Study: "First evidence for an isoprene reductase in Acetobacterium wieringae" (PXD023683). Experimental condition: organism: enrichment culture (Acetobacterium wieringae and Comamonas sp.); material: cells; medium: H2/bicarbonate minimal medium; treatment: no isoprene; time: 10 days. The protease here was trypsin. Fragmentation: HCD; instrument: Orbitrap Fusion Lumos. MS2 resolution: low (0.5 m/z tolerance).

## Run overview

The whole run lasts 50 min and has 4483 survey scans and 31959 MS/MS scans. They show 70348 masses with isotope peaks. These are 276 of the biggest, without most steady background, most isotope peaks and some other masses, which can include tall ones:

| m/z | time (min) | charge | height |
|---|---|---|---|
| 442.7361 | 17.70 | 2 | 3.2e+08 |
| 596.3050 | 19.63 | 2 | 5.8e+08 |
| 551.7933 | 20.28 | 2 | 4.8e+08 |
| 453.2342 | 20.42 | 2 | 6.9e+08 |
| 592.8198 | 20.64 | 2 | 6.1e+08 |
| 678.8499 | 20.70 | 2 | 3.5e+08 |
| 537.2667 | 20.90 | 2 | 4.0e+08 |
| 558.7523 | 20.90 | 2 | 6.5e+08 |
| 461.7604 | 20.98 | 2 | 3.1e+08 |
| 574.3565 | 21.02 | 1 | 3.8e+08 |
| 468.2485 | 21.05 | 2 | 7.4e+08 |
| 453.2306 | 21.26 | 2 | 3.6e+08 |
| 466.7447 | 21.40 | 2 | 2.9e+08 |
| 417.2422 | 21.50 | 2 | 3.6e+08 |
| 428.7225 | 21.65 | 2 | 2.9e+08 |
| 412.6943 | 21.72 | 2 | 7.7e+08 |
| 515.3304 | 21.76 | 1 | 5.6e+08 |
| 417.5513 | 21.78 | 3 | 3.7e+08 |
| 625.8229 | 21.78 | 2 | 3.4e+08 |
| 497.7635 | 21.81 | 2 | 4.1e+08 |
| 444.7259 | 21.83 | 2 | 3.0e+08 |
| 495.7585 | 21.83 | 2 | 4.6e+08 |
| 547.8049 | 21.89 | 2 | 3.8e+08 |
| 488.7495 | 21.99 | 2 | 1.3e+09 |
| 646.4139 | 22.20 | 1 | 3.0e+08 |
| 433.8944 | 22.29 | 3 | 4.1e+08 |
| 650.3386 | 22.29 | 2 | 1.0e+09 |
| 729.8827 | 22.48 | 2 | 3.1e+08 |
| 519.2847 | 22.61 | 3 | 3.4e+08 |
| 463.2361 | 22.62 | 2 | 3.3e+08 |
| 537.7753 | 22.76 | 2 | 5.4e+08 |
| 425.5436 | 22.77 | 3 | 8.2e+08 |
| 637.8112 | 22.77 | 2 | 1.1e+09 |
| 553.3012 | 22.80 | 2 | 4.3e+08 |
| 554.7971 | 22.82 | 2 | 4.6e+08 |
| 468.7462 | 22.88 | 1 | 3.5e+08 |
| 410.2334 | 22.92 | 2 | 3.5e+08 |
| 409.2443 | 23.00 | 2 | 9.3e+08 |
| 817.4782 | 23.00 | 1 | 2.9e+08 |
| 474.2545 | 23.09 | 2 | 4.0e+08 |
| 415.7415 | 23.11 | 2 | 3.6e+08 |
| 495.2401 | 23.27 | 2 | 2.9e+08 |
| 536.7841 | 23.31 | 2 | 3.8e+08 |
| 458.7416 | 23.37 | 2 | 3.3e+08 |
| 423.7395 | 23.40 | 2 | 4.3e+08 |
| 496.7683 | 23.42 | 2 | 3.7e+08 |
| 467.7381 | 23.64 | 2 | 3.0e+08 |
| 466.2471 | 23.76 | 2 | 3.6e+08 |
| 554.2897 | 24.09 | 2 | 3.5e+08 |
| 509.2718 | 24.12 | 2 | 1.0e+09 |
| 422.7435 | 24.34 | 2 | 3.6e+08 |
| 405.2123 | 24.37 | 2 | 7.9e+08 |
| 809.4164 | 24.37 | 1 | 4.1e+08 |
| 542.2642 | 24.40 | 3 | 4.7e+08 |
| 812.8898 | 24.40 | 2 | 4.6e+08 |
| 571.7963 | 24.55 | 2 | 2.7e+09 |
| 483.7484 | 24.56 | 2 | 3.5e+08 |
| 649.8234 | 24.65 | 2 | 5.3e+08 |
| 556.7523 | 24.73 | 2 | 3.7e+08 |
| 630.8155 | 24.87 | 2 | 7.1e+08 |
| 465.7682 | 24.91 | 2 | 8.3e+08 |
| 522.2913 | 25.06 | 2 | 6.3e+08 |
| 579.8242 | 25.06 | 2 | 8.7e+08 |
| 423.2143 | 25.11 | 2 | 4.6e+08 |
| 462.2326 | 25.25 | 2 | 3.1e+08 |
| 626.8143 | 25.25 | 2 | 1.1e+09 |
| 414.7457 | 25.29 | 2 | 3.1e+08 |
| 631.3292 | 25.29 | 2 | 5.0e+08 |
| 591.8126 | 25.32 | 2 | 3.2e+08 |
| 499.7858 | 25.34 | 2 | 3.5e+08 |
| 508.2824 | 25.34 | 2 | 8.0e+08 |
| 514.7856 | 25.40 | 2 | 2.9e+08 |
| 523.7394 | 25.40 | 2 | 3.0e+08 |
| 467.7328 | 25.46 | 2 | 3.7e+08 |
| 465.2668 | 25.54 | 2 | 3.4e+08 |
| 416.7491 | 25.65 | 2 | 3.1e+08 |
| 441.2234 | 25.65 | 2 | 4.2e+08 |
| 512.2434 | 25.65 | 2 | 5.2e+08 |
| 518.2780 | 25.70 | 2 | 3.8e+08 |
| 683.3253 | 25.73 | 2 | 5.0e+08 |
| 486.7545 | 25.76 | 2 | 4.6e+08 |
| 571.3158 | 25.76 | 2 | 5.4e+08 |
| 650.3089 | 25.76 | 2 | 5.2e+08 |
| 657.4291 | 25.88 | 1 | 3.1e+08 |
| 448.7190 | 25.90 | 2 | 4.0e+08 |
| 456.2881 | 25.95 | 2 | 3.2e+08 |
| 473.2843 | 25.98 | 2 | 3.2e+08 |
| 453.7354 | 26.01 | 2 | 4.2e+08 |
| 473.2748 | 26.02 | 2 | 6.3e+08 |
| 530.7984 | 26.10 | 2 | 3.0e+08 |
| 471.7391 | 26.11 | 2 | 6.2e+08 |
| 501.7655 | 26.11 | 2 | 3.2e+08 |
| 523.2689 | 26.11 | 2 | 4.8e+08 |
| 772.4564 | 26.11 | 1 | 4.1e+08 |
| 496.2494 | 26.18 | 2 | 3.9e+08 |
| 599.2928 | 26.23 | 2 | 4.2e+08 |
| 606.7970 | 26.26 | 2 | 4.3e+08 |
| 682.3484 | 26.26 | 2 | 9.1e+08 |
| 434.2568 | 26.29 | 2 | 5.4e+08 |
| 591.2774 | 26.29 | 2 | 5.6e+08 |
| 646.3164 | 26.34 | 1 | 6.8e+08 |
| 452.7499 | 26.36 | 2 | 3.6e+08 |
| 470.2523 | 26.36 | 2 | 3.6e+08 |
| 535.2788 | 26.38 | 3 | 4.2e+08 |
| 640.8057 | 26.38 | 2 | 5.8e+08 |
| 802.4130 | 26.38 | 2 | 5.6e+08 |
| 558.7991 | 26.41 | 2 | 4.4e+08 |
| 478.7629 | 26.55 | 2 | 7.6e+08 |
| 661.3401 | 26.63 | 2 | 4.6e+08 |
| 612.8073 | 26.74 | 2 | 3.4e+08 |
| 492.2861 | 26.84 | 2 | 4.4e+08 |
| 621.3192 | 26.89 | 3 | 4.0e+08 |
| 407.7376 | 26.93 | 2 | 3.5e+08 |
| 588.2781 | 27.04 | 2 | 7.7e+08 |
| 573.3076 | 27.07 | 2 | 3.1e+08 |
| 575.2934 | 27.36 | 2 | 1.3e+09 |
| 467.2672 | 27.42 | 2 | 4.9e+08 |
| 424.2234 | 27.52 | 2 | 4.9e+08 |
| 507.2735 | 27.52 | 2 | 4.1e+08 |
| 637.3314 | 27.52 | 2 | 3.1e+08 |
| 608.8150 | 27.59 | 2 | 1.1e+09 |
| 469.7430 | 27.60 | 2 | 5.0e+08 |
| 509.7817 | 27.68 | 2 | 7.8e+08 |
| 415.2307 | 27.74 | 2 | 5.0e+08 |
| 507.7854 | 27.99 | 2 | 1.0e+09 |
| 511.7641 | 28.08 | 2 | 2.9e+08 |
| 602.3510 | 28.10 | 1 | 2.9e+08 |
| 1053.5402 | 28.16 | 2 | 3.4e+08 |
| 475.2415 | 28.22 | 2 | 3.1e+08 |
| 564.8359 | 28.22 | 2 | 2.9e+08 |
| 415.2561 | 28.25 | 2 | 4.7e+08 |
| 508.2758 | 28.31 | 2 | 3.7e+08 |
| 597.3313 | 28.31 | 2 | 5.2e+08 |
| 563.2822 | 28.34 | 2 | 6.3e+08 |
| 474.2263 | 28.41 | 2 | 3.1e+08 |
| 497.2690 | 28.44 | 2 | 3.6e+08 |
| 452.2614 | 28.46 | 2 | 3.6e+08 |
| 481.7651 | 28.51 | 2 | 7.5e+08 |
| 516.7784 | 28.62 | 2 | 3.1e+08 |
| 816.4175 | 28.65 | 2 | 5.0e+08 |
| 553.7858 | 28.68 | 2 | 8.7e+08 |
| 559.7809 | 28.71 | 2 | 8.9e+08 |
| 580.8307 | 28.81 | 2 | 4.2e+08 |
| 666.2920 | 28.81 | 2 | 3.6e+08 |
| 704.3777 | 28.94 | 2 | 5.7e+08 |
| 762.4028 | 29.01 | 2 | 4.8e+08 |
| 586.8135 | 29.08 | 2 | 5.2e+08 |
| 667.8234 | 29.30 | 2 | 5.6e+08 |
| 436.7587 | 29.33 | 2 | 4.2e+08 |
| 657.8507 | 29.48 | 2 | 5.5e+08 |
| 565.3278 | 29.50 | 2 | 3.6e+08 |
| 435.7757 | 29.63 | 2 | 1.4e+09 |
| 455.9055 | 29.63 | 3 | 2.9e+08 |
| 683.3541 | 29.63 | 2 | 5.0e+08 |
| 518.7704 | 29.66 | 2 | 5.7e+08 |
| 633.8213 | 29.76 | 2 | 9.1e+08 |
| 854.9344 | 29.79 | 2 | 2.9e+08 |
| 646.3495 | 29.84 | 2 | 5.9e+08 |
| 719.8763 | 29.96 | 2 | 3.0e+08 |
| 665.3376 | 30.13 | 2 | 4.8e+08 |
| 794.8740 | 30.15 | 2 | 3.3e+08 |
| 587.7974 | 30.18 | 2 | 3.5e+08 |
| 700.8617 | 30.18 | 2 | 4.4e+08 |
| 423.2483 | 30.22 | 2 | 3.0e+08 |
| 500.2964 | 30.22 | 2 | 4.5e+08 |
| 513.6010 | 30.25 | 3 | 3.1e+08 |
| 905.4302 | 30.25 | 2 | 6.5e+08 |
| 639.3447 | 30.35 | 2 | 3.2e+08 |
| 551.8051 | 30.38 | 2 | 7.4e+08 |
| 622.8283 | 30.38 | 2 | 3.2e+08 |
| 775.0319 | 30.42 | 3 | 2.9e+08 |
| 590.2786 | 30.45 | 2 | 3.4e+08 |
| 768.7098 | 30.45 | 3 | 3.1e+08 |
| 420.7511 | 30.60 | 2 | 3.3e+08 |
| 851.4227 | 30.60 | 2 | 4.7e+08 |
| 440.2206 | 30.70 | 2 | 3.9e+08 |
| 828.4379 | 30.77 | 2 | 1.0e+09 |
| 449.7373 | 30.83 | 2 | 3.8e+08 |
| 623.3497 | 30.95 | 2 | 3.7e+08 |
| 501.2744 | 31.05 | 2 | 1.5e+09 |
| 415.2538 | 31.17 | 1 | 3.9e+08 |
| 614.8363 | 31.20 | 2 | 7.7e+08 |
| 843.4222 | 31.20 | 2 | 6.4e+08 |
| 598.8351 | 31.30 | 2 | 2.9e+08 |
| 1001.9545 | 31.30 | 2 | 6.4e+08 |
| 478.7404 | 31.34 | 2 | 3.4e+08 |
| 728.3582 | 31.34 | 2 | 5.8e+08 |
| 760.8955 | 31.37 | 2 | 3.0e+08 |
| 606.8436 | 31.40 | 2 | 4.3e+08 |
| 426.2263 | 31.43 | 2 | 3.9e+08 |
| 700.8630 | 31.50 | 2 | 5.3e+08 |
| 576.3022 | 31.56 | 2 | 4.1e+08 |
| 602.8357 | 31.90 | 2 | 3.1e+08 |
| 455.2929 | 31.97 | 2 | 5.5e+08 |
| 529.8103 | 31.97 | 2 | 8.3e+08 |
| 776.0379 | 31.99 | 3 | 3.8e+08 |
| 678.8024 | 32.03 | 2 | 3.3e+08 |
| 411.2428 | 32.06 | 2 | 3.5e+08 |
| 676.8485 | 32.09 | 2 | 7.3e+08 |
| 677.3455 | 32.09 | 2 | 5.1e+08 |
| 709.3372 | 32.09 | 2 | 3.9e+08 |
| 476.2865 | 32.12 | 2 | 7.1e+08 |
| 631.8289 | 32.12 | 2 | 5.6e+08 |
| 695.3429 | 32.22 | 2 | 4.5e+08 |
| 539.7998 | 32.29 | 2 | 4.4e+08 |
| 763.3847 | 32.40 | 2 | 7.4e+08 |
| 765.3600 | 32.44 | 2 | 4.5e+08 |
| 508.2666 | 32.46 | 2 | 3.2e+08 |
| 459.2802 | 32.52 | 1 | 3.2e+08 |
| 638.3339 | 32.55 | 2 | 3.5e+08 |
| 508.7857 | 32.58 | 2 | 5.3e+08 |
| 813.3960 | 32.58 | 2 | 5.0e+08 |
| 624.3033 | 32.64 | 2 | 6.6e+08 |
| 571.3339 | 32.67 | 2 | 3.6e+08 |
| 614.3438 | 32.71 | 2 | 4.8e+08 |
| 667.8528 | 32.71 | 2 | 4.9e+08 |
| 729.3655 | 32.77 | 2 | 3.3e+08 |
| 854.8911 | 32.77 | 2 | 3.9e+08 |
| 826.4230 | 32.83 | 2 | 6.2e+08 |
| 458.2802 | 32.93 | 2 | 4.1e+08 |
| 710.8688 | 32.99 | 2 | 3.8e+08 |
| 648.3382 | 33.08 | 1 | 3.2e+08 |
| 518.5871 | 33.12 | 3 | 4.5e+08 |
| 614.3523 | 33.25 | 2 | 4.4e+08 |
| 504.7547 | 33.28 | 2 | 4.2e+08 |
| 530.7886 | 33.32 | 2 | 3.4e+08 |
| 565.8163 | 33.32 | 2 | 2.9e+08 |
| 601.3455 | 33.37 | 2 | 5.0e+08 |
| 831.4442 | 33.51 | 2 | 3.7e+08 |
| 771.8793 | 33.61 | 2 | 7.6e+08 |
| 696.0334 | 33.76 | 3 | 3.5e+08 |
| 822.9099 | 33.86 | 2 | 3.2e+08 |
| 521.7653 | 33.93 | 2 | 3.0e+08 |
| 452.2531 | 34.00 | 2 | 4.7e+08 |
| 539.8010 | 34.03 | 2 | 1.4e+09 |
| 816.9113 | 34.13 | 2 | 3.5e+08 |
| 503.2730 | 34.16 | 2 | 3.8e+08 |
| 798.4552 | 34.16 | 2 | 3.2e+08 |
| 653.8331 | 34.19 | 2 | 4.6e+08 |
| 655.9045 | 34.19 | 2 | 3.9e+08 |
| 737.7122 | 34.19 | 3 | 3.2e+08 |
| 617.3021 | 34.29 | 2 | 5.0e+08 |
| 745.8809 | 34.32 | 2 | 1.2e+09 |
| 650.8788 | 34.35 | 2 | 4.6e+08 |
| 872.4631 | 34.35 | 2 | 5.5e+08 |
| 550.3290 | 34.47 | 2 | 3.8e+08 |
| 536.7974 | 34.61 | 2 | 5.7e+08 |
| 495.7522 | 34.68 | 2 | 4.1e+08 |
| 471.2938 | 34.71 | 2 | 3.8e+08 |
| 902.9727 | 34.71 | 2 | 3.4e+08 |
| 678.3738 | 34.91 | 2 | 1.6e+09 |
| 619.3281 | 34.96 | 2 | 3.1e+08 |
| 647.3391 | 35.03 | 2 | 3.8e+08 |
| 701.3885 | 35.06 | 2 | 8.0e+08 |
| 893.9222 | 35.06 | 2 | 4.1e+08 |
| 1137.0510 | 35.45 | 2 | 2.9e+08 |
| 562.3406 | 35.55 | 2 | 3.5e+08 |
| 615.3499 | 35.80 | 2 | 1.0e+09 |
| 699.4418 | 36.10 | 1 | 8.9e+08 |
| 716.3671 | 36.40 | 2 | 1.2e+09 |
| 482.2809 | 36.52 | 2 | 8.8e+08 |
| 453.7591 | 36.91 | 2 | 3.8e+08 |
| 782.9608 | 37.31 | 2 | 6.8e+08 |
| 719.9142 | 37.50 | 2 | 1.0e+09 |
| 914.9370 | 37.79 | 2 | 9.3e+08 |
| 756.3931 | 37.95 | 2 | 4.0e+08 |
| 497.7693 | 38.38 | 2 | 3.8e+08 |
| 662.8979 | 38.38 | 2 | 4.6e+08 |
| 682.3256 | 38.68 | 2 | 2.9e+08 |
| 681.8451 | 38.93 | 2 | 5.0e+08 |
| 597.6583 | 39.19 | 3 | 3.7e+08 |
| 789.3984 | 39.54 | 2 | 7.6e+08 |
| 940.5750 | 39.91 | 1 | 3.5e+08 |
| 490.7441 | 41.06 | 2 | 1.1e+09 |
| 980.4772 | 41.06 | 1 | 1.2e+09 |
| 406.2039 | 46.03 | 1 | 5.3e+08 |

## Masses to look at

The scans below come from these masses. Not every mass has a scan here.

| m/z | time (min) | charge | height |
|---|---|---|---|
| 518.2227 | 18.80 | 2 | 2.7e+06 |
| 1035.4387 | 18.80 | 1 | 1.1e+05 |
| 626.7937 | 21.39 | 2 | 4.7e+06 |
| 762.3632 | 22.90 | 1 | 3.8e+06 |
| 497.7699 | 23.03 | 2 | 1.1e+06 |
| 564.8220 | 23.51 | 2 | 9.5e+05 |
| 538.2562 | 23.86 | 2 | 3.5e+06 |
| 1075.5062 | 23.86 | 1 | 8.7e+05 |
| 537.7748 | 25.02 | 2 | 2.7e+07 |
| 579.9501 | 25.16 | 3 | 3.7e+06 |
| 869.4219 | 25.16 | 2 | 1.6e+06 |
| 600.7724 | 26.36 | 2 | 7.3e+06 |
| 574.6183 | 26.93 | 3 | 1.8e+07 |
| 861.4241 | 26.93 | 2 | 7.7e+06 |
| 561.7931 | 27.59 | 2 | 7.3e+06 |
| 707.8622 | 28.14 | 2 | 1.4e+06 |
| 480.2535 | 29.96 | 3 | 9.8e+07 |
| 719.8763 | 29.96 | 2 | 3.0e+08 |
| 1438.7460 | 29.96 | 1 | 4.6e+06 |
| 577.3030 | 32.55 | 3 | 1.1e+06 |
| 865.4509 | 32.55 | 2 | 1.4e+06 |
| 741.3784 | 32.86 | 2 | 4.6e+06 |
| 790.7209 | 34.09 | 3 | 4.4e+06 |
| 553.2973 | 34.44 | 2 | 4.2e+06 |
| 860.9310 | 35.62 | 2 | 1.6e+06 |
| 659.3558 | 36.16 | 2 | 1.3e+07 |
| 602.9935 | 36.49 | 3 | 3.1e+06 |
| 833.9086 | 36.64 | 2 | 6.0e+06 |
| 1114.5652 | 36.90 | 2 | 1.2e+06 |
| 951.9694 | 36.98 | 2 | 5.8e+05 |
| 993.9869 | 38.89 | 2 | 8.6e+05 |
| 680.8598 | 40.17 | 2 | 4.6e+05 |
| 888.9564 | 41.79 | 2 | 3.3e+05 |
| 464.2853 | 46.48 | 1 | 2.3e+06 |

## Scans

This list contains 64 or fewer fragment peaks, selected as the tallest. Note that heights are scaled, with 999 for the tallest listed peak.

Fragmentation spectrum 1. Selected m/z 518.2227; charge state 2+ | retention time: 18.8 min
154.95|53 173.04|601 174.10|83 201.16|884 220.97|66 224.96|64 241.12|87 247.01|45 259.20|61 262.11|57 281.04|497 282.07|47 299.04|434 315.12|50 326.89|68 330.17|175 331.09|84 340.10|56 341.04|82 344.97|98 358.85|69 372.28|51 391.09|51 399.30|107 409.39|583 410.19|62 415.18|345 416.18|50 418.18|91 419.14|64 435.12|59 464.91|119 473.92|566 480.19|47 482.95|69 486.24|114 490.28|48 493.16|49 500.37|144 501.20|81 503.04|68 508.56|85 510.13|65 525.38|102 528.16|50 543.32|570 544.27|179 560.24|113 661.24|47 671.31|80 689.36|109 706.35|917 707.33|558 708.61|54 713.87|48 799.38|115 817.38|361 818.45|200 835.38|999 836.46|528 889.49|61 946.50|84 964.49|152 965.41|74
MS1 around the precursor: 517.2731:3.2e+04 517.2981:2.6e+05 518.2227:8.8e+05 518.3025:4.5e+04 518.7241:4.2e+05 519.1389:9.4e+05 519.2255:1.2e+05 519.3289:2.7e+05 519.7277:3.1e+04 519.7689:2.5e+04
Annotated peaks:
mz,ion
173.04,a2
201.16,b2
262.11,y2
330.17,b3
399.30,y3
418.18,y7^2+
482.95,y8^2+
486.24,y4
493.16,b4
525.38,y5-H2O
543.32,y5
544.27,y5 iso1
689.36,y6-NH3
706.35,y6
835.38,y7
836.46,y7 iso1
889.49,b8
946.50,y8-H2O
964.49,y8
965.41,y8 iso1
Proposed peptide: AEEYGSHDK
Reliability: near certain

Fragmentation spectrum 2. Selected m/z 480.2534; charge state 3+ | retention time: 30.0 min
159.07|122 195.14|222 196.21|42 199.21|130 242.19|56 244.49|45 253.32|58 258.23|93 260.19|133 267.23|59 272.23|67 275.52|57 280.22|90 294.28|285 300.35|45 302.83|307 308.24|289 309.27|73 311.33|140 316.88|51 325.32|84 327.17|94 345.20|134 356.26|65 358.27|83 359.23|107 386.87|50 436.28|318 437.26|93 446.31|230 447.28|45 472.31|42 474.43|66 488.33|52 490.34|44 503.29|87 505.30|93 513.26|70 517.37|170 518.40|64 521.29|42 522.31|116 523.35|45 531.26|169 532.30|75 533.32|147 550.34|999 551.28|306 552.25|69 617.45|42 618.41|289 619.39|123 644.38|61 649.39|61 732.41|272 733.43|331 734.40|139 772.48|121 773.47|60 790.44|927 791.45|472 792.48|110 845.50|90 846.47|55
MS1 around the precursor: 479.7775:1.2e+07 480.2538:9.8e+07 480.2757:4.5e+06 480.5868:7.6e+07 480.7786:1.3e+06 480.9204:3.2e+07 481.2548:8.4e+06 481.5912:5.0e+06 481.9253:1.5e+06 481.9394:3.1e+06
Annotated peaks:
mz,ion
159.07,immonium W
195.14,b2
242.19,y2-H2O
260.19,y2
280.22,a3
308.24,b3
325.32,b6^2+
358.27,y6-H2O^2+
436.28,b4
437.26,b4 iso1
446.31,y3
447.28,y3 iso1
488.33,b10-H2O^2+
517.37,y4
518.40,y4 iso1
522.31,a5
533.32,b5-NH3
550.34,b5
551.28,b5 iso1
618.41,y5
619.39,y5 iso1
649.39,b6
733.43,y6
734.40,y6 iso1
772.48,y7-H2O
790.44,y7
791.45,y7 iso1
Proposed peptide: GHIQNVGDTAWIK
Reliability: near certain

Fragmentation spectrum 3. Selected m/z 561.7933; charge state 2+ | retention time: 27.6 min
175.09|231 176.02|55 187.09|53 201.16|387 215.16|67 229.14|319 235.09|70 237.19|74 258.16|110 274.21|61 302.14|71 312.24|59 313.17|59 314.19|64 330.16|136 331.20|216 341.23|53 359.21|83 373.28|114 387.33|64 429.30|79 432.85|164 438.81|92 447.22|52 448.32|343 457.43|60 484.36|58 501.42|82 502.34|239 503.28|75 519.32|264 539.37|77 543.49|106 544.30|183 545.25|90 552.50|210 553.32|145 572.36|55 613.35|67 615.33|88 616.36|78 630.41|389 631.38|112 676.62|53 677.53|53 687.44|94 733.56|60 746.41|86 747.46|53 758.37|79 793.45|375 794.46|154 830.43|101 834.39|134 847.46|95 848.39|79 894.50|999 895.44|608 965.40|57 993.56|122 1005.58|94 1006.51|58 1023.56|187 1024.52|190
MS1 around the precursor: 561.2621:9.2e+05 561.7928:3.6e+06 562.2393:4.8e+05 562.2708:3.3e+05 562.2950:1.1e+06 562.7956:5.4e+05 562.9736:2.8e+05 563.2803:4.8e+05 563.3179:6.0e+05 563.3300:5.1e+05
Annotated peaks:
mz,ion
175.09,y1
201.16,a2
229.14,b2
274.21,y2
302.14,a3
312.24,b3-H2O
313.17,b3-NH3
330.16,b3
373.28,y3
484.36,y4-H2O
502.34,y4
503.28,y4 iso1
613.35,y5-NH3
630.41,y5
631.38,y5 iso1
793.45,y6
794.46,y6 iso1
894.50,y7
895.44,y7 iso1
1005.58,y8-H2O
1023.56,y8
Proposed peptide: VETYQEVVR
Reliability: near certain

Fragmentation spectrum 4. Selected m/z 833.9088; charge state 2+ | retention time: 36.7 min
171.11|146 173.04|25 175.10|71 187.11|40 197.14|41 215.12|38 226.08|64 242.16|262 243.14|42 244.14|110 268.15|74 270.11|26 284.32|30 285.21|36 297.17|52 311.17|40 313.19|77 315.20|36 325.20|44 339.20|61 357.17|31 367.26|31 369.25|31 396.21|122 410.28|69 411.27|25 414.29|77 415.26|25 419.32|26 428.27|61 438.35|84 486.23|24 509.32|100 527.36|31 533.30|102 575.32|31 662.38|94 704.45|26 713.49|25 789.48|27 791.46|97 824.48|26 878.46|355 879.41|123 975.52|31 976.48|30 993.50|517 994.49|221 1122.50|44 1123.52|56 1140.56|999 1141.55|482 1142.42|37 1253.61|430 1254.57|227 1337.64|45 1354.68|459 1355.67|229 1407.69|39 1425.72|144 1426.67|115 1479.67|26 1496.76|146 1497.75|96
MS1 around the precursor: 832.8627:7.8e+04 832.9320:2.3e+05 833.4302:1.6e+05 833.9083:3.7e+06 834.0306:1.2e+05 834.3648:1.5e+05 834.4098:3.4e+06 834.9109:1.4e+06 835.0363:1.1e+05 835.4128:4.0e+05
Annotated peaks:
mz,ion
171.11,b2
175.10,y1
242.16,b3
285.21,a4
313.19,b4
396.21,b5-H2O
414.29,b5
415.26,b5 iso1
419.32,y3
509.32,b6-H2O
527.36,b6
533.30,y4
662.38,y5
713.49,y12^2+
789.48,b8
791.46,y6
878.46,y7
879.41,y7 iso1
975.52,y8-H2O
993.50,y8
994.49,y8 iso1
1122.50,y9-H2O
1123.52,y9-NH3
1140.56,y9
1141.55,y9 iso1
1253.61,y10
1254.57,y10 iso1
1337.64,y11-NH3
1354.68,y11
1355.67,y11 iso1
1407.69,y12-H2O
1425.72,y12
1426.67,y12 iso1
1479.67,y13-NH3
1496.76,y13
1497.75,y13 iso1
Proposed peptide: AVAATLFDSEENMIR
Reliability: near certain

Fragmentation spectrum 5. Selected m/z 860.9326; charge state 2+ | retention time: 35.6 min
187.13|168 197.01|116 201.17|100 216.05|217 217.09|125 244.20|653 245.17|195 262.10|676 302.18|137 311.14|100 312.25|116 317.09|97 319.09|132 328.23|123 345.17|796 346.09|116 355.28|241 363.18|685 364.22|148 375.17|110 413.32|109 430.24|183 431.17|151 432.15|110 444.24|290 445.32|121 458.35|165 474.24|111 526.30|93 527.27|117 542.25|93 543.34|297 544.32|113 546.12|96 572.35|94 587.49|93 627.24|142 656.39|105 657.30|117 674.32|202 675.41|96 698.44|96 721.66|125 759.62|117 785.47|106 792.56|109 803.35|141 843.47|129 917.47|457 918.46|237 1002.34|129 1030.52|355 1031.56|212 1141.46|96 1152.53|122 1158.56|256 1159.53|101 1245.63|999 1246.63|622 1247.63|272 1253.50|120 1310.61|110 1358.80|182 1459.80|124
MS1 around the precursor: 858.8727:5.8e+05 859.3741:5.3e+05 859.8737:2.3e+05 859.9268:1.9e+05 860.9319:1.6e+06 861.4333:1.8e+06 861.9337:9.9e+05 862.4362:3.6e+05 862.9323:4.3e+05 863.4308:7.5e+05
Annotated peaks:
mz,ion
244.20,y2
262.10,b2
345.17,b3-H2O
363.18,b3
364.22,b3 iso1
444.24,y4
445.32,y4 iso1
526.30,y5-NH3
543.34,y5
544.32,y5 iso1
656.39,y6-H2O
657.30,y6-NH3
674.32,y6 or b6-NH3
803.35,y7
917.47,y8
1030.52,y9
1031.56,y9 iso1
1158.56,y10
1159.53,y10 iso1
1245.63,y11
1246.63,y11 iso1
1358.80,y12
1459.80,y13
Proposed peptide: FNTISQINEMVAEPK
Reliability: near certain

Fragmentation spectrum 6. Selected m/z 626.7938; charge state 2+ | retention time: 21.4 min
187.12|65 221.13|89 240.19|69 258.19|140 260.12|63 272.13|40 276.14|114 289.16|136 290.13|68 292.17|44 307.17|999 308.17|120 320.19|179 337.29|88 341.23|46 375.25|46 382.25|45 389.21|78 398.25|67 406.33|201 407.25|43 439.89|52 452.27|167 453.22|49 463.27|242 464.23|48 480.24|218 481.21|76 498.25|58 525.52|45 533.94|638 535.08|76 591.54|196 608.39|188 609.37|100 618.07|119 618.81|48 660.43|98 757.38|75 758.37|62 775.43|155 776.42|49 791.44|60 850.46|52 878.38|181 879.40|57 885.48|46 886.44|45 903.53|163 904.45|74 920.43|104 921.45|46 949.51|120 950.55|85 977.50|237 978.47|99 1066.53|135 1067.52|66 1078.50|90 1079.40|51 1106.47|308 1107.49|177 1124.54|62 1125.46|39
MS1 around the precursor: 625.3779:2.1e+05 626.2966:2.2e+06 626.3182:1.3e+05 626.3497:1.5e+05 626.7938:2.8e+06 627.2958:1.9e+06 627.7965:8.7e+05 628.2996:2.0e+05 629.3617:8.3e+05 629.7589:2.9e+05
Annotated peaks:
mz,ion
187.12,b2
258.19,y2-H2O
276.14,y2
375.25,y3
452.27,y7^2+
533.94,y8^2+
591.54,y9^2+
618.07,precursor-H2O^2+
660.43,y5
757.38,y6-H2O
775.43,y6
776.42,y6 iso1
850.46,a7
878.38,b7
879.40,b7 iso1
885.48,y7-H2O
903.53,y7
904.45,y7 iso1
977.50,b8
978.47,b8 iso1
1066.53,y8
1067.52,y8 iso1
1078.50,a9
1106.47,b9
1107.49,b9 iso1
Proposed peptide: ADYQDREVEK
Reliability: near certain

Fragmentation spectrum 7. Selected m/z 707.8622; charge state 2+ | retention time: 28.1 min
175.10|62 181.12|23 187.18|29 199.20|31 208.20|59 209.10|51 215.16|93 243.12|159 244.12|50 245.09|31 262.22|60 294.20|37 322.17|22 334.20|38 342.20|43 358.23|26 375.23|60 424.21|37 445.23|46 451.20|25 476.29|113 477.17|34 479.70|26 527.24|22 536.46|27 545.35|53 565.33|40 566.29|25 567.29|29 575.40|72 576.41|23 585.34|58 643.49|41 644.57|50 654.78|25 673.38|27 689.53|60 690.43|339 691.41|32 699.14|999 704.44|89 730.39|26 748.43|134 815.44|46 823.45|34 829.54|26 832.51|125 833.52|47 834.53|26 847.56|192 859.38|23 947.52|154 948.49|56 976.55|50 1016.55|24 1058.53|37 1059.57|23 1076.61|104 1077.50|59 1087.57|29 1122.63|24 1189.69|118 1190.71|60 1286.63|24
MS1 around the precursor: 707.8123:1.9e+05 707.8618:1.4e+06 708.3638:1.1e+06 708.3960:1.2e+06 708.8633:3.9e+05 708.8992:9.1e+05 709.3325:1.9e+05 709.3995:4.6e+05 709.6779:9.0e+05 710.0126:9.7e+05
Annotated peaks:
mz,ion
175.10,y1
208.20,b2-H2O
262.22,y2
322.17,b3-NH3
358.23,y3-NH3
375.23,y3
451.20,b4-NH3
476.29,y4
477.17,y4 iso1
565.33,b5-H2O
575.40,y5
576.41,y5 iso1
699.14,precursor-H2O^2+
704.44,y6
815.44,y7-NH3
823.45,b7-NH3
832.51,y7
833.52,y7 iso1
947.52,y8
948.49,y8 iso1
1058.53,y9-H2O
1076.61,y9
1077.50,y9 iso1
1189.69,y10
1190.71,y10 iso1
1286.63,y11
Proposed peptide: QPIEDQEVTISR
Reliability: near certain

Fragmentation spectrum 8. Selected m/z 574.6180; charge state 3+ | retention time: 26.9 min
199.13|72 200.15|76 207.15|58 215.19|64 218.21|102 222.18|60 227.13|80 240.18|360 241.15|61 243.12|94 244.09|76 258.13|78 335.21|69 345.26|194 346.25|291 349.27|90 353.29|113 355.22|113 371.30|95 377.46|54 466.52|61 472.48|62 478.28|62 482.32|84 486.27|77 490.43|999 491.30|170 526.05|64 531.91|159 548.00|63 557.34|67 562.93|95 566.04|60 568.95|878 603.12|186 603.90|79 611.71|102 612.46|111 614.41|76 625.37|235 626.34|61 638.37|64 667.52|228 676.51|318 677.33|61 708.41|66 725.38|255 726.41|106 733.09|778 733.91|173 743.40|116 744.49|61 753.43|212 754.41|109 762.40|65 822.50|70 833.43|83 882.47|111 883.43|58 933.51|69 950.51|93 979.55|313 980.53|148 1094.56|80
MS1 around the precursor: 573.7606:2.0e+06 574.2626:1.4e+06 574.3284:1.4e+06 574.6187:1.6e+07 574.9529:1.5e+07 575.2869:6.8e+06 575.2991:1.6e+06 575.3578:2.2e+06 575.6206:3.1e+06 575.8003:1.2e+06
Annotated peaks:
mz,ion
200.15,y2-H2O
218.21,y2
258.13,b2
349.27,y3
353.29,b3-H2O
371.30,b3
478.28,y4
482.32,b4-H2O
490.43,y8^2+
531.91,y13^3+
548.00,y9^2+
568.95,precursor-H2O^3+
611.71,y10^2+
625.37,y5
626.34,y5 iso1
667.52,y11-H2O^2+
676.51,y11^2+
725.38,b6-H2O
733.09,y12^2+
743.40,b6
744.49,b6 iso1
753.43,y6
754.41,y6 iso1
822.50,b7-H2O
882.47,y7
883.43,y7 iso1
979.55,y8
980.53,y8 iso1
1094.56,y9
Proposed peptide: EKLEQDPEKFEMAK
Reliability: near certain

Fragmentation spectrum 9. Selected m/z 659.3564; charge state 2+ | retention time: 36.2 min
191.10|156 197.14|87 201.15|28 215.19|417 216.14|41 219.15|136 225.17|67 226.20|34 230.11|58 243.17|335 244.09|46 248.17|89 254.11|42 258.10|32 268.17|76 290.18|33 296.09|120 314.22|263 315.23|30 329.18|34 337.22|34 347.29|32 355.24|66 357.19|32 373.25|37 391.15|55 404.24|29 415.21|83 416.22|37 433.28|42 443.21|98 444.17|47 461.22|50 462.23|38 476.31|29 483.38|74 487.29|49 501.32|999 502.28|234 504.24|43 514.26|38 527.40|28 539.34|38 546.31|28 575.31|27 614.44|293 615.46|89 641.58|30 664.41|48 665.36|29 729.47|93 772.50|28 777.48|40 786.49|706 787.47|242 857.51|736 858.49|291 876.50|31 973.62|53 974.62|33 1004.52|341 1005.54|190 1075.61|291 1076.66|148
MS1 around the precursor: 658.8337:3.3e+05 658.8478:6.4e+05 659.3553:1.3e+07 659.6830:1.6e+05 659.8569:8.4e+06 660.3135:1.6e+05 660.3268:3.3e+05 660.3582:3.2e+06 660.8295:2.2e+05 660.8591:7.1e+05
Annotated peaks:
mz,ion
215.19,a2
225.17,b2-H2O
230.11,y2-H2O
243.17,b2
248.17,y2
296.09,b3-H2O
314.22,b3
329.18,y3-H2O
347.29,y3
404.24,y4
433.28,a4
443.21,b4-H2O
461.22,b4
483.38,y5-H2O
501.32,y5
502.28,y5 iso1
504.24,a5
514.26,b5-H2O
614.44,y6
615.46,y6 iso1
729.47,y7
786.49,y8
787.47,y8 iso1
857.51,y9
858.49,y9 iso1
1004.52,y10
1005.54,y10 iso1
1075.61,y11
1076.66,y11 iso1
Proposed peptide: ELAFAGDIPGVTK
Reliability: near certain

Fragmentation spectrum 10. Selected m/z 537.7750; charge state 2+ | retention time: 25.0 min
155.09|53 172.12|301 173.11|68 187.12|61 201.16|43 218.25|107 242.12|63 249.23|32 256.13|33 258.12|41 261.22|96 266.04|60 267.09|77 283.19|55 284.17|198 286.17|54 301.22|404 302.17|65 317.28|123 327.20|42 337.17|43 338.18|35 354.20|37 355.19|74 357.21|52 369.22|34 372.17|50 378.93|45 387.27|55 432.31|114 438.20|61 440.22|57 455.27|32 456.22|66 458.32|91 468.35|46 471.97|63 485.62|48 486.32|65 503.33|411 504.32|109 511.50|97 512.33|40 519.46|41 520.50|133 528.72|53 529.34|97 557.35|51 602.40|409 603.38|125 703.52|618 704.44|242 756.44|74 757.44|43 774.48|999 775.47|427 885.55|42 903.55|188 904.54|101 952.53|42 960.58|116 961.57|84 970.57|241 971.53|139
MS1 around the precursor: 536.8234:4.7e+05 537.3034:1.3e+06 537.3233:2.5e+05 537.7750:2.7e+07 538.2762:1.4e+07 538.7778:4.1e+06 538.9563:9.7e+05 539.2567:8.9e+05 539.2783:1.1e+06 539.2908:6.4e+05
Annotated peaks:
mz,ion
155.09,b2-NH3
172.12,b2
201.16,y2-NH3
218.25,y2
283.19,b3-H2O
284.17,b3-NH3
301.22,b3
317.28,y3
354.20,b4-H2O
355.19,b4-NH3
372.17,b4
432.31,y4
455.27,b5-H2O
456.22,b5-NH3
486.32,y5-NH3
503.33,y5
504.32,y5 iso1
602.40,y6
603.38,y6 iso1
703.52,y7
704.44,y7 iso1
756.44,y8-H2O
774.48,y8
775.47,y8 iso1
885.55,y9-H2O
903.55,y9
904.54,y9 iso1
960.58,y10
961.57,y10 iso1
Proposed peptide: NGEATVADVAK
Reliability: near certain

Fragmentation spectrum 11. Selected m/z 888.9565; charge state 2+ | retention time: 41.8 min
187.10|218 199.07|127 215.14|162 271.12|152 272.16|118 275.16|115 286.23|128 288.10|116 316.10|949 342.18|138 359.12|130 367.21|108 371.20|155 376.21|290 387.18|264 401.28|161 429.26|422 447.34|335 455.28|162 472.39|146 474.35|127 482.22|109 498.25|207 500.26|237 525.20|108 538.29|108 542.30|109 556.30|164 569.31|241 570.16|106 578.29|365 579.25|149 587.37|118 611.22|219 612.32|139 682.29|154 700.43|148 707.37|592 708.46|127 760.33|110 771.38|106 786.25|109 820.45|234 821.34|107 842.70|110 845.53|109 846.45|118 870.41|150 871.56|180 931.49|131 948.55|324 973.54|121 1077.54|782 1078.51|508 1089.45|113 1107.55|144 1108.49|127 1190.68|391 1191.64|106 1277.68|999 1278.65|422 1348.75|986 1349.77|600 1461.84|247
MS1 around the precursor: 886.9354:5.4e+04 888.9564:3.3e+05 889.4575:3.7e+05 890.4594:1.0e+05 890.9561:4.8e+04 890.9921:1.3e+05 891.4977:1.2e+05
Annotated peaks:
mz,ion
275.16,y2
288.10,a3
316.10,b3
376.21,y3
401.28,a4
429.26,b4
447.34,y4
472.39,a5
482.22,b5-H2O
500.26,b5
569.31,b6-H2O
570.16,b6-H2O iso1
578.29,y5
579.25,y5 iso1
587.37,b6
700.43,b7
707.37,y6
708.46,y6 iso1
820.45,y7
821.34,y7 iso1
845.53,y15^2+
931.49,y8-NH3
948.55,y8
1077.54,y9
1078.51,y9 iso1
1190.68,y10
1191.64,y10 iso1
1277.68,y11
1278.65,y11 iso1
1348.75,y12
1349.77,y12 iso1
1461.84,y13
Proposed peptide: SDIIASIEQIEMATQK
Reliability: near certain

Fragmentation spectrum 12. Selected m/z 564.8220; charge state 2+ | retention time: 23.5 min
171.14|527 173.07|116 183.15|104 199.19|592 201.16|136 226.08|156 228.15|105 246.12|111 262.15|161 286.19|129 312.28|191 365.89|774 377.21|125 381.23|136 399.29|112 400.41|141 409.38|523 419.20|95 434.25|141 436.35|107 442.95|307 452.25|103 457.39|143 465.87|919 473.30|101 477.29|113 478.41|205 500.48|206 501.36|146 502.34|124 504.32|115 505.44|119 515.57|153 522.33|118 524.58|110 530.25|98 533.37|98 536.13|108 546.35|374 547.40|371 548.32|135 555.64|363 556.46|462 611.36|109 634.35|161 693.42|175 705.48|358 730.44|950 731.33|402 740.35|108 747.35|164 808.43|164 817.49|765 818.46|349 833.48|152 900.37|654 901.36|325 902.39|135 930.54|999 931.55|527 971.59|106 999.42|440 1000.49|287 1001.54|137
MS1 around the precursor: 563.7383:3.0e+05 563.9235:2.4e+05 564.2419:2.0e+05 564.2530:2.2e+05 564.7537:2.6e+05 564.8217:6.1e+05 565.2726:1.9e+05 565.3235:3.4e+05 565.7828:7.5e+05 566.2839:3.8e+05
Annotated peaks:
mz,ion
171.14,a2
199.19,b2
286.19,y2-NH3
312.28,b3
365.89,y6^2+
381.23,b4-H2O
399.29,b4
409.38,y7^2+
465.87,y8^2+
478.41,b5-H2O
504.32,y4
515.57,y9^2+
555.64,precursor-H2O^2+
730.44,y6
731.33,y6 iso1
808.43,b8-H2O
817.49,y7
818.46,y7 iso1
930.54,y8
931.55,y8 iso1
Proposed peptide: VVLSPESNRK
Reliability: near certain

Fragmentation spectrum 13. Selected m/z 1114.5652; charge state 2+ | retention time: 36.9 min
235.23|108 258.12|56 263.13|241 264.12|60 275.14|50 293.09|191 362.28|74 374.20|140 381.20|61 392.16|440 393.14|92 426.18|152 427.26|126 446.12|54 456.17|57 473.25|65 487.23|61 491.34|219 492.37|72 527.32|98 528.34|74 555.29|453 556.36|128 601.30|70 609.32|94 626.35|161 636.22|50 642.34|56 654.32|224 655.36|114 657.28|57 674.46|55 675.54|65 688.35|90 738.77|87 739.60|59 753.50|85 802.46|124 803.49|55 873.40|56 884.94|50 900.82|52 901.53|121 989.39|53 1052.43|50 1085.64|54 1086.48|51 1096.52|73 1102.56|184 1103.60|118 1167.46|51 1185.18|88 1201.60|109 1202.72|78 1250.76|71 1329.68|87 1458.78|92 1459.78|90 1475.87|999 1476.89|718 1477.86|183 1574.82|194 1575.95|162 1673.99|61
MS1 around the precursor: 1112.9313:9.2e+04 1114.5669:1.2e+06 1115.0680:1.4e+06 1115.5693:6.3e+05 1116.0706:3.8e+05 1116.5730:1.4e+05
Annotated peaks:
mz,ion
235.23,a2
258.12,y2-NH3
263.13,b2
275.14,y2
374.20,y3
426.18,b3
487.23,y4
527.32,a4
555.29,b4
556.36,b4 iso1
601.30,y5
626.35,a5
636.22,b5-H2O
654.32,b5
655.36,b5 iso1
688.35,y6
738.77,y13^2+
753.50,b6
802.46,y7
803.49,y7 iso1
901.53,y8
1085.64,y10-NH3
1102.56,y10
1103.60,y10 iso1
1458.78,y13-NH3
1459.78,y13-NH3 iso1
1475.87,y13
1476.89,y13 iso1
1574.82,y14
1575.95,y14 iso1
1673.99,y15
Proposed peptide: YVYEVVPEFSNVNSNIVQK
Reliability: near certain

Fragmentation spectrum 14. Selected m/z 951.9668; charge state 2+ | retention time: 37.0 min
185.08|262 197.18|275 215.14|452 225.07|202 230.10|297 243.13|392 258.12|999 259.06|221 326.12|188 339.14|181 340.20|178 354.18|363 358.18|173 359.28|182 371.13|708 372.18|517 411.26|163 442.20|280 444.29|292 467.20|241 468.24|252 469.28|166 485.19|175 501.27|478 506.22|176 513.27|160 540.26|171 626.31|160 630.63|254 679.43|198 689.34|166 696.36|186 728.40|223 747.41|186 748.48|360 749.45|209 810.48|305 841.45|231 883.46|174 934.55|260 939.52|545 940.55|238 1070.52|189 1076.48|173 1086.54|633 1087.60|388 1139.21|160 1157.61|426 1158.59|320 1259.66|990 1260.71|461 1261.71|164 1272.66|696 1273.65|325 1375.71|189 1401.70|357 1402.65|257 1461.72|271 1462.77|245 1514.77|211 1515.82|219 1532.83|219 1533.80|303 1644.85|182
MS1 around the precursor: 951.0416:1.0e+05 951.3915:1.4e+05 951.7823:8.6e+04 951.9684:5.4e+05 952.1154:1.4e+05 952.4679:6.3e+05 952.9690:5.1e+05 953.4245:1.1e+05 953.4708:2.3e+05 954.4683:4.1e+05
Annotated peaks:
mz,ion
230.10,a2
258.12,b2
359.28,y3-H2O
371.13,b3
442.20,b4
501.27,a5
506.22,y4
626.31,b6-H2O
630.63,y11^2+
747.41,y6
1259.66,y11
1260.71,y11 iso1
1461.72,y13
1462.77,y13 iso1
1514.77,y14-H2O
1532.83,y14
Proposed peptide: AWLASDPSAEQLQEVMK
Reliability: very likely

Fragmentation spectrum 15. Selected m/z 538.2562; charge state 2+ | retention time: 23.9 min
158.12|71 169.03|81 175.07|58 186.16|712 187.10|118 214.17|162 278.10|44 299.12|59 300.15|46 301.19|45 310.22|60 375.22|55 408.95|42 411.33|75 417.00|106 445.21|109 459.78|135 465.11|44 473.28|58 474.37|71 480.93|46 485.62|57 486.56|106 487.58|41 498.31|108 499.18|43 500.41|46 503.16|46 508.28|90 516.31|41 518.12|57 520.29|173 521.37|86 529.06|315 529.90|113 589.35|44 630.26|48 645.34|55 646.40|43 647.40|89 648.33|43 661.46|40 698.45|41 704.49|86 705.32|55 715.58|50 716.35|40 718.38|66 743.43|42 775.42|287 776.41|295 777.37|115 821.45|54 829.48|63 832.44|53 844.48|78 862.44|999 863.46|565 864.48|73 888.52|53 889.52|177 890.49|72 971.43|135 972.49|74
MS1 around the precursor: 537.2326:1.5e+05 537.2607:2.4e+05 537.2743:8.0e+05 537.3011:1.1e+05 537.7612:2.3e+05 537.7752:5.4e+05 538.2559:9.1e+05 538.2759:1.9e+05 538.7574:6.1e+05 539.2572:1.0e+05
Annotated peaks:
mz,ion
186.16,a2
214.17,b2
301.19,b3
310.22,y2
411.33,y3
498.31,y4
499.18,y4 iso1
529.06,precursor-H2O^2+
647.40,b7-H2O
661.46,y5
718.38,y6
775.42,y7
844.48,y8-H2O
862.44,y8
863.46,y8 iso1
Proposed peptide: NVSGGYSTYK
Reliability: near certain

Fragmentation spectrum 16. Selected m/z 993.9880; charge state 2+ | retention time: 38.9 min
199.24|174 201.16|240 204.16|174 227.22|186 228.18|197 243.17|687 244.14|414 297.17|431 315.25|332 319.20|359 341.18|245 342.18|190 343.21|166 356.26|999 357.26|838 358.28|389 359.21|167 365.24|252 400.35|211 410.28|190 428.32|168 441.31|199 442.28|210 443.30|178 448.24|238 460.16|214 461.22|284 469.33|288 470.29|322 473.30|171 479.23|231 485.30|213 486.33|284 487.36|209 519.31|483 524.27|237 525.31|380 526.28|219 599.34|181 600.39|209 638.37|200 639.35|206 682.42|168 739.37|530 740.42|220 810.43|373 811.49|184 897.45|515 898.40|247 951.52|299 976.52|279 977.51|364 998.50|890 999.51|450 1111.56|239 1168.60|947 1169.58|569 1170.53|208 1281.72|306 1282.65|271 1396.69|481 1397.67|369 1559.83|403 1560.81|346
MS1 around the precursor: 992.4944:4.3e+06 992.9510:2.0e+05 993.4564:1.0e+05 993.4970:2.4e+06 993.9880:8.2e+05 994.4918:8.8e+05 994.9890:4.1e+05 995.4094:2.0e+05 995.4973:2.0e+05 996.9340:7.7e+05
Annotated peaks:
mz,ion
204.16,y2
228.18,b3
297.17,b4-H2O
315.25,b4
319.20,y3
400.35,a5
410.28,b5-H2O
428.32,b5
448.24,y4
519.31,y5
682.42,y6
739.37,y7
740.42,y7 iso1
810.43,y8
811.49,y8 iso1
897.45,y9
898.40,y9 iso1
998.50,y10
999.51,y10 iso1
1111.56,y11
1168.60,y12
1169.58,y12 iso1
1281.72,y13
1282.65,y13 iso1
1396.69,y14
1397.67,y14 iso1
1559.83,y15
1560.81,y15 iso1
Proposed peptide: GGISLYDLGITSAGYAEN(+0.98)GK
Reliability: near certain

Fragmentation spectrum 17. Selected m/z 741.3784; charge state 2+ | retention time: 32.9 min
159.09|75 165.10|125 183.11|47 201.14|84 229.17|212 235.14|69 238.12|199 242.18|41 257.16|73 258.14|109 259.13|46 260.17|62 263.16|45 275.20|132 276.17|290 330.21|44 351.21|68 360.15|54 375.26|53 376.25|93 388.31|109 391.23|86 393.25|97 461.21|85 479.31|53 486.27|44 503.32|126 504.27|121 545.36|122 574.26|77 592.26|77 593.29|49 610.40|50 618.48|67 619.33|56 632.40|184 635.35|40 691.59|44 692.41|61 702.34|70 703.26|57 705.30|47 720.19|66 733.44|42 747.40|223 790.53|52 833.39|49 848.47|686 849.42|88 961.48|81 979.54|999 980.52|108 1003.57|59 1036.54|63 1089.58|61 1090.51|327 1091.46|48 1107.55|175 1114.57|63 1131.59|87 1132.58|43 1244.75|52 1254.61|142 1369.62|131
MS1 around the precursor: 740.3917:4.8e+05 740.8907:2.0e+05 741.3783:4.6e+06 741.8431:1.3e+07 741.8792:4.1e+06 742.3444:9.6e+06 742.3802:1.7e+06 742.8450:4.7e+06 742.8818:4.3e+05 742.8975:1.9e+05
Annotated peaks:
mz,ion
159.09,immonium W
238.12,b2
242.18,y2-H2O
260.17,y2
351.21,b3
461.21,b4-H2O
479.31,b4
618.48,y5
691.59,y12^2+
692.41,b6
733.44,y6
790.53,y7
1003.57,y9
1036.54,b10
1114.57,y10-NH3
1131.59,y10
1132.58,y10 iso1
1244.75,y11
Proposed peptide: (+43.01)-GHIQNVGDTAWIK
Reliability: toss-up

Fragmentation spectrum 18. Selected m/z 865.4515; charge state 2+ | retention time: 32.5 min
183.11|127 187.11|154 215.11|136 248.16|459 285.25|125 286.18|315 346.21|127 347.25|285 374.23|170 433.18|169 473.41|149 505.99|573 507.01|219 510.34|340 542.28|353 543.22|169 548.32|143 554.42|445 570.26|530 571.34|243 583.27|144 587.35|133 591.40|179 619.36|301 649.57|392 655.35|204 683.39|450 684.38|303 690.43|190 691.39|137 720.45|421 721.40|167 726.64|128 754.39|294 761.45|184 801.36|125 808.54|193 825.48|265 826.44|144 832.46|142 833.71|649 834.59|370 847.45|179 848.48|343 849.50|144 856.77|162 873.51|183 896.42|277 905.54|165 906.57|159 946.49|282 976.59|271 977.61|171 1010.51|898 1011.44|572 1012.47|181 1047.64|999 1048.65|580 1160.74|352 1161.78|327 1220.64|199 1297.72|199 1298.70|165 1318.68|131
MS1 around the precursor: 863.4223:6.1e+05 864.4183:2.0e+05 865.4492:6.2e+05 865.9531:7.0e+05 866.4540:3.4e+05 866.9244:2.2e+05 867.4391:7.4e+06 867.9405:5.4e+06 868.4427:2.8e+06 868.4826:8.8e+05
Annotated peaks:
mz,ion
187.11,a2
215.11,b2
248.16,y2
286.18,b3
347.25,y3
433.18,b4
505.99,b10^2+
510.34,y4
542.28,a5
554.42,b11^2+
570.26,b5
571.34,b5 iso1
649.57,y12^2+
655.35,a6
683.39,b6
720.45,y6
721.40,y6 iso1
754.39,b7
825.48,b8
826.44,b8 iso1
856.77,precursor-H2O^2+
896.42,b9
905.54,y8
976.59,y9
977.61,y9 iso1
1010.51,b10
1011.44,b10 iso1
1047.64,y10
1048.65,y10 iso1
1160.74,y11
1161.78,y11 iso1
1220.64,b12
1297.72,y12
1298.70,y12 iso1
Proposed peptide: DVAM(+15.99)HIAAANPLYVTK
Reliability: near certain

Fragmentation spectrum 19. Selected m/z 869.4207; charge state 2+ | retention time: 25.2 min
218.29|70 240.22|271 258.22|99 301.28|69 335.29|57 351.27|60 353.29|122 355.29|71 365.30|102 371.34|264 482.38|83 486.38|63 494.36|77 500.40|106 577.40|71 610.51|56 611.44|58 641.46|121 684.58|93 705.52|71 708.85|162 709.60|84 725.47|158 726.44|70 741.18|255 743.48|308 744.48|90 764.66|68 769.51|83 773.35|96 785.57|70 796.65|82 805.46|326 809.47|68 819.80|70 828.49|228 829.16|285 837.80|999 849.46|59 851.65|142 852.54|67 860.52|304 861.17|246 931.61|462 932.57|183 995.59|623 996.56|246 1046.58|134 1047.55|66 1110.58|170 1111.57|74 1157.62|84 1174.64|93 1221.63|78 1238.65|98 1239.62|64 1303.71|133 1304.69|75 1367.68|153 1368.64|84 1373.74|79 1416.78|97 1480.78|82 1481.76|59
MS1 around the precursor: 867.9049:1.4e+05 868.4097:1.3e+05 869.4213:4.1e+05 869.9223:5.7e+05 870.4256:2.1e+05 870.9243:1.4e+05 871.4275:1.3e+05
Relative to scan 8, the neutral mass is about 15.99 Da heavier. Recurring here: scan 8's b2, b3, b6 and y2. Moved by the same mass: scan 8's y3 to 365.30, y4 to 494.36, y5 to 641.46, y6 to 769.51, y8 to 995.59.
Annotated peaks:
mz,ion
218.29,y2
240.22,b2-H2O
258.22,b2
353.29,b3-H2O
365.30,y3
371.34,b3
482.38,b4-H2O
494.36,y4
500.40,b4
610.51,b5-H2O
611.44,b5-NH3
641.46,y5
684.58,y11^2+
725.47,b6-H2O
741.18,y12^2+
743.48,b6
744.48,b6 iso1
769.51,y6
860.52,precursor-H2O^2+
995.59,y8
996.56,y8 iso1
1110.58,y9
1111.57,y9 iso1
1221.63,y10-NH3
1238.65,y10
1239.62,y10 iso1
1367.68,y11
1368.64,y11 iso1
1373.74,b11
1480.78,y12
1481.76,y12 iso1
Proposed peptide: EKLEQDPEKFEM(+15.99)AK
Reliability: near certain

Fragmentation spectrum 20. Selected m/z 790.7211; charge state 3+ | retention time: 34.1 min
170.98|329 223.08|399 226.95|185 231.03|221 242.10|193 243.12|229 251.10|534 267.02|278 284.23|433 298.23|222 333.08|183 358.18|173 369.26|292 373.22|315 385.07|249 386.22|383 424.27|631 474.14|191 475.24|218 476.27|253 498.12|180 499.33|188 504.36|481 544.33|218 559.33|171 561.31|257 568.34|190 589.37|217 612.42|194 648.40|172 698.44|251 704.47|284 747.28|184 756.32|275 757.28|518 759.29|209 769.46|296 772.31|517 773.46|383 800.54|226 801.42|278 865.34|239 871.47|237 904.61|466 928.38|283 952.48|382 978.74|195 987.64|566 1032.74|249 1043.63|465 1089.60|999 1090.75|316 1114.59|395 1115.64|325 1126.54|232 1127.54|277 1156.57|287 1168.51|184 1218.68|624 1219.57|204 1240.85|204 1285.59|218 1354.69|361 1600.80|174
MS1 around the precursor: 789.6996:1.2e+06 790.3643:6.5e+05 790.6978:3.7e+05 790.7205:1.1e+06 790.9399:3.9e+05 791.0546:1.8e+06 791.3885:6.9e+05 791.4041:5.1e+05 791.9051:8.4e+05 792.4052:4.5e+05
Annotated peaks:
mz,ion
284.23,b3
369.26,a4
373.22,y3
386.22,b8^2+
474.14,y4
499.33,y9^2+
544.33,y5-NH3
561.31,y5
698.44,y6
769.46,y7
772.31,y14^2+
800.54,y15^2+
801.42,b16^2+
865.34,y16^2+
987.64,y19^2+
1126.54,y10
1354.69,y12
Proposed peptide: VALIASSEGGMDIEEVAHSTPEK
Reliability: near certain

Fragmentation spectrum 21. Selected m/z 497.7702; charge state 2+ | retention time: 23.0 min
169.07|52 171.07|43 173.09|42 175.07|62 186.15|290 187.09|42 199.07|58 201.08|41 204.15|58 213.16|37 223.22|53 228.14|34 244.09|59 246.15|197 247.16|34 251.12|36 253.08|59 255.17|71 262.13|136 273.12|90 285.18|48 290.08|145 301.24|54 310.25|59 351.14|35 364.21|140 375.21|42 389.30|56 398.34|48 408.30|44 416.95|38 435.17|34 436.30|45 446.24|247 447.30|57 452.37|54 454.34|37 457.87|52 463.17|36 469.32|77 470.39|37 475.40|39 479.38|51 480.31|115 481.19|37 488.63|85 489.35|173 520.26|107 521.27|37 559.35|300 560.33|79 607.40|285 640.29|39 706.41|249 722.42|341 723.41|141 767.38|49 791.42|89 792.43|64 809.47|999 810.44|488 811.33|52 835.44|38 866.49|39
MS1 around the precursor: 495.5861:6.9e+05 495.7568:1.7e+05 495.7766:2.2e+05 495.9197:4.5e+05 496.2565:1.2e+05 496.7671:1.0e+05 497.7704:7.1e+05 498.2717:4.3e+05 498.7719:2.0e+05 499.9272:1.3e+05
Annotated peaks:
mz,ion
169.07,b2-NH3
175.07,y1
186.15,b2
228.14,y2-H2O
246.15,y2
255.17,b3-H2O
273.12,b3
375.21,y3
436.30,b4
446.24,y4
447.30,y4 iso1
469.32,y8^2+
488.63,precursor-H2O^2+
559.35,y5
560.33,y5 iso1
722.42,y6
723.41,y6 iso1
791.42,y7-H2O
809.47,y7
810.44,y7 iso1
Proposed peptide: GKSYIAEAR
Reliability: near certain

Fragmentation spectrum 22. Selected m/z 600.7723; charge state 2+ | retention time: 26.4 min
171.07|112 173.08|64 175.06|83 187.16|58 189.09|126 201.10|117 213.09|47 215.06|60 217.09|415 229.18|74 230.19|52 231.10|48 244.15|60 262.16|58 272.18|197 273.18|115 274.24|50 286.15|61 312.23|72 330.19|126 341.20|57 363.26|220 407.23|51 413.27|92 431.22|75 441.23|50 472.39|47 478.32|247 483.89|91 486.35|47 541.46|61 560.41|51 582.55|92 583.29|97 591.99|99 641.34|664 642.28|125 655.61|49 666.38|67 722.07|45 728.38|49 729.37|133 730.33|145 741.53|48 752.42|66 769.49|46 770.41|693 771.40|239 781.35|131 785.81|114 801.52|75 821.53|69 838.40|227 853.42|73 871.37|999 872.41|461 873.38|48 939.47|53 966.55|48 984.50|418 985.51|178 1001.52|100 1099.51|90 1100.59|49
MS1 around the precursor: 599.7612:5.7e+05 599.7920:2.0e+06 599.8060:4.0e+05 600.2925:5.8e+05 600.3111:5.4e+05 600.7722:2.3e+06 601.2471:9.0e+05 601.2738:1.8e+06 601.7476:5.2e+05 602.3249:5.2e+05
Annotated peaks:
mz,ion
175.06,y1
189.09,a2
217.09,b2
244.15,y2-H2O
262.16,y2
312.23,b3-H2O
330.19,b3
363.26,y3
413.27,b4-H2O
431.22,b4
478.32,y4
483.89,y8-H2O^2+
560.41,b5
591.99,precursor-H2O^2+
641.34,y5
642.28,y5 iso1
752.42,y6-H2O
770.41,y6
771.40,y6 iso1
838.40,b7
853.42,y7-H2O
871.37,y7
872.41,y7 iso1
939.47,b8
966.55,y8-H2O
984.50,y8
985.51,y8 iso1
1099.51,y9
1100.59,y9 iso1
Proposed peptide: TDLTEYDTSR
Reliability: near certain

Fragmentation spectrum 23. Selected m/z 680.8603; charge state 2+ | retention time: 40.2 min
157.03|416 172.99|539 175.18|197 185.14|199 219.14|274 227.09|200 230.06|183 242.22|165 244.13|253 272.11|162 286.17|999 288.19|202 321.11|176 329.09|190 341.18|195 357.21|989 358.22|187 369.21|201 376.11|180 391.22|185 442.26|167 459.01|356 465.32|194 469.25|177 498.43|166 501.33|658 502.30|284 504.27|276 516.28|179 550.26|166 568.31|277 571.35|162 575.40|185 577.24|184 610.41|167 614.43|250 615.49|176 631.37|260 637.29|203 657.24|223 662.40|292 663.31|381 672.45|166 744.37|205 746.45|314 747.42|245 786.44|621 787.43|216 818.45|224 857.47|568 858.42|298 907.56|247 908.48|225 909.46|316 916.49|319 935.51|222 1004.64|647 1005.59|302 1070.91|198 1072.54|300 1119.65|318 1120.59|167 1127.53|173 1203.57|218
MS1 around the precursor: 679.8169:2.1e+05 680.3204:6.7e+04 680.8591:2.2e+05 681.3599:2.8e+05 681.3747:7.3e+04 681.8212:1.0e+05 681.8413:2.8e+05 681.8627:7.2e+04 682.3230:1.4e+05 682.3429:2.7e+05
Compared with scan 9, the neutral mass is about 43.01 Da heavier. The peaks in common include scan 9's y5, y6, y8, y9 and y10. Shifted by that mass: that scan's b2 to 286.17, b3 to 357.21, b4 to 504.27.
Annotated peaks:
mz,ion
172.99,b1
286.17,b2
357.21,b3
358.22,b3 iso1
501.33,y5
502.30,y5 iso1
504.27,b4
575.40,b5
614.43,y6
786.44,y8
787.43,y8 iso1
857.47,y9
858.42,y9 iso1
1004.64,y10
1005.59,y10 iso1
Proposed peptide: (+43.01)-ELAFAGDIPGVTK
Reliability: very likely

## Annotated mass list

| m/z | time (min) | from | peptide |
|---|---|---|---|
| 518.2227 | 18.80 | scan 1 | AEEYGSHDK |
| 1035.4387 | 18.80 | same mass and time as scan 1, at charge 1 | AEEYGSHDK |
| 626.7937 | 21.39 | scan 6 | ADYQDREVEK |
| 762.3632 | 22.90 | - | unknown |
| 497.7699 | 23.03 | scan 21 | GKSYIAEAR |
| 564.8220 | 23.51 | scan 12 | VVLSPESNRK |
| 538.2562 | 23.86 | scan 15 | NVSGGYSTYK |
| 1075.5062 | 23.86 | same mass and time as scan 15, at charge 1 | NVSGGYSTYK |
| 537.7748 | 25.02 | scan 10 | NGEATVADVAK |
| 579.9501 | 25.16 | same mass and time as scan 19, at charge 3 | EKLEQDPEKFEM(+15.99)AK |
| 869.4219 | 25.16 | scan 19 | EKLEQDPEKFEM(+15.99)AK |
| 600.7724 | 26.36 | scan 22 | TDLTEYDTSR |
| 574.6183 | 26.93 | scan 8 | EKLEQDPEKFEMAK |
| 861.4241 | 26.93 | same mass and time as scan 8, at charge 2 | EKLEQDPEKFEMAK |
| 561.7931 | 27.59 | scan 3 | VETYQEVVR |
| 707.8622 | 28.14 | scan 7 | QPIEDQEVTISR |
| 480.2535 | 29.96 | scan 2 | GHIQNVGDTAWIK |
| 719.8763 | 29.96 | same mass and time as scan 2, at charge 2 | GHIQNVGDTAWIK |
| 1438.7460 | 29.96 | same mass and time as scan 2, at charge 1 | GHIQNVGDTAWIK |
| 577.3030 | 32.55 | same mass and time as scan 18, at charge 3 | DVAM(+15.99)HIAAANPLYVTK |
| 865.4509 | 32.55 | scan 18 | DVAM(+15.99)HIAAANPLYVTK |
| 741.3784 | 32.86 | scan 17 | (+43.01)-GHIQNVGDTAWIK (only a guess) |
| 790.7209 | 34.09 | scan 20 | VALIASSEGGMDIEEVAHSTPEK |
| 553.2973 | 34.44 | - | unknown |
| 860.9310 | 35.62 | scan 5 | FNTISQINEMVAEPK |
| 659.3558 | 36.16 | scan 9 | ELAFAGDIPGVTK |
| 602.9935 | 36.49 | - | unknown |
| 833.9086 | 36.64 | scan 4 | AVAATLFDSEENMIR |
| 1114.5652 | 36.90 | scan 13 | YVYEVVPEFSNVNSNIVQK |
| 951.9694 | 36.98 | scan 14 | AWLASDPSAEQLQEVMK |
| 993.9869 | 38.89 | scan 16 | GGISLYDLGITSAGYAEN(+0.98)GK |
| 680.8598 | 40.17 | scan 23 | (+43.01)-ELAFAGDIPGVTK |
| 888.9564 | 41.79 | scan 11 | SDIIASIEQIEMATQK |
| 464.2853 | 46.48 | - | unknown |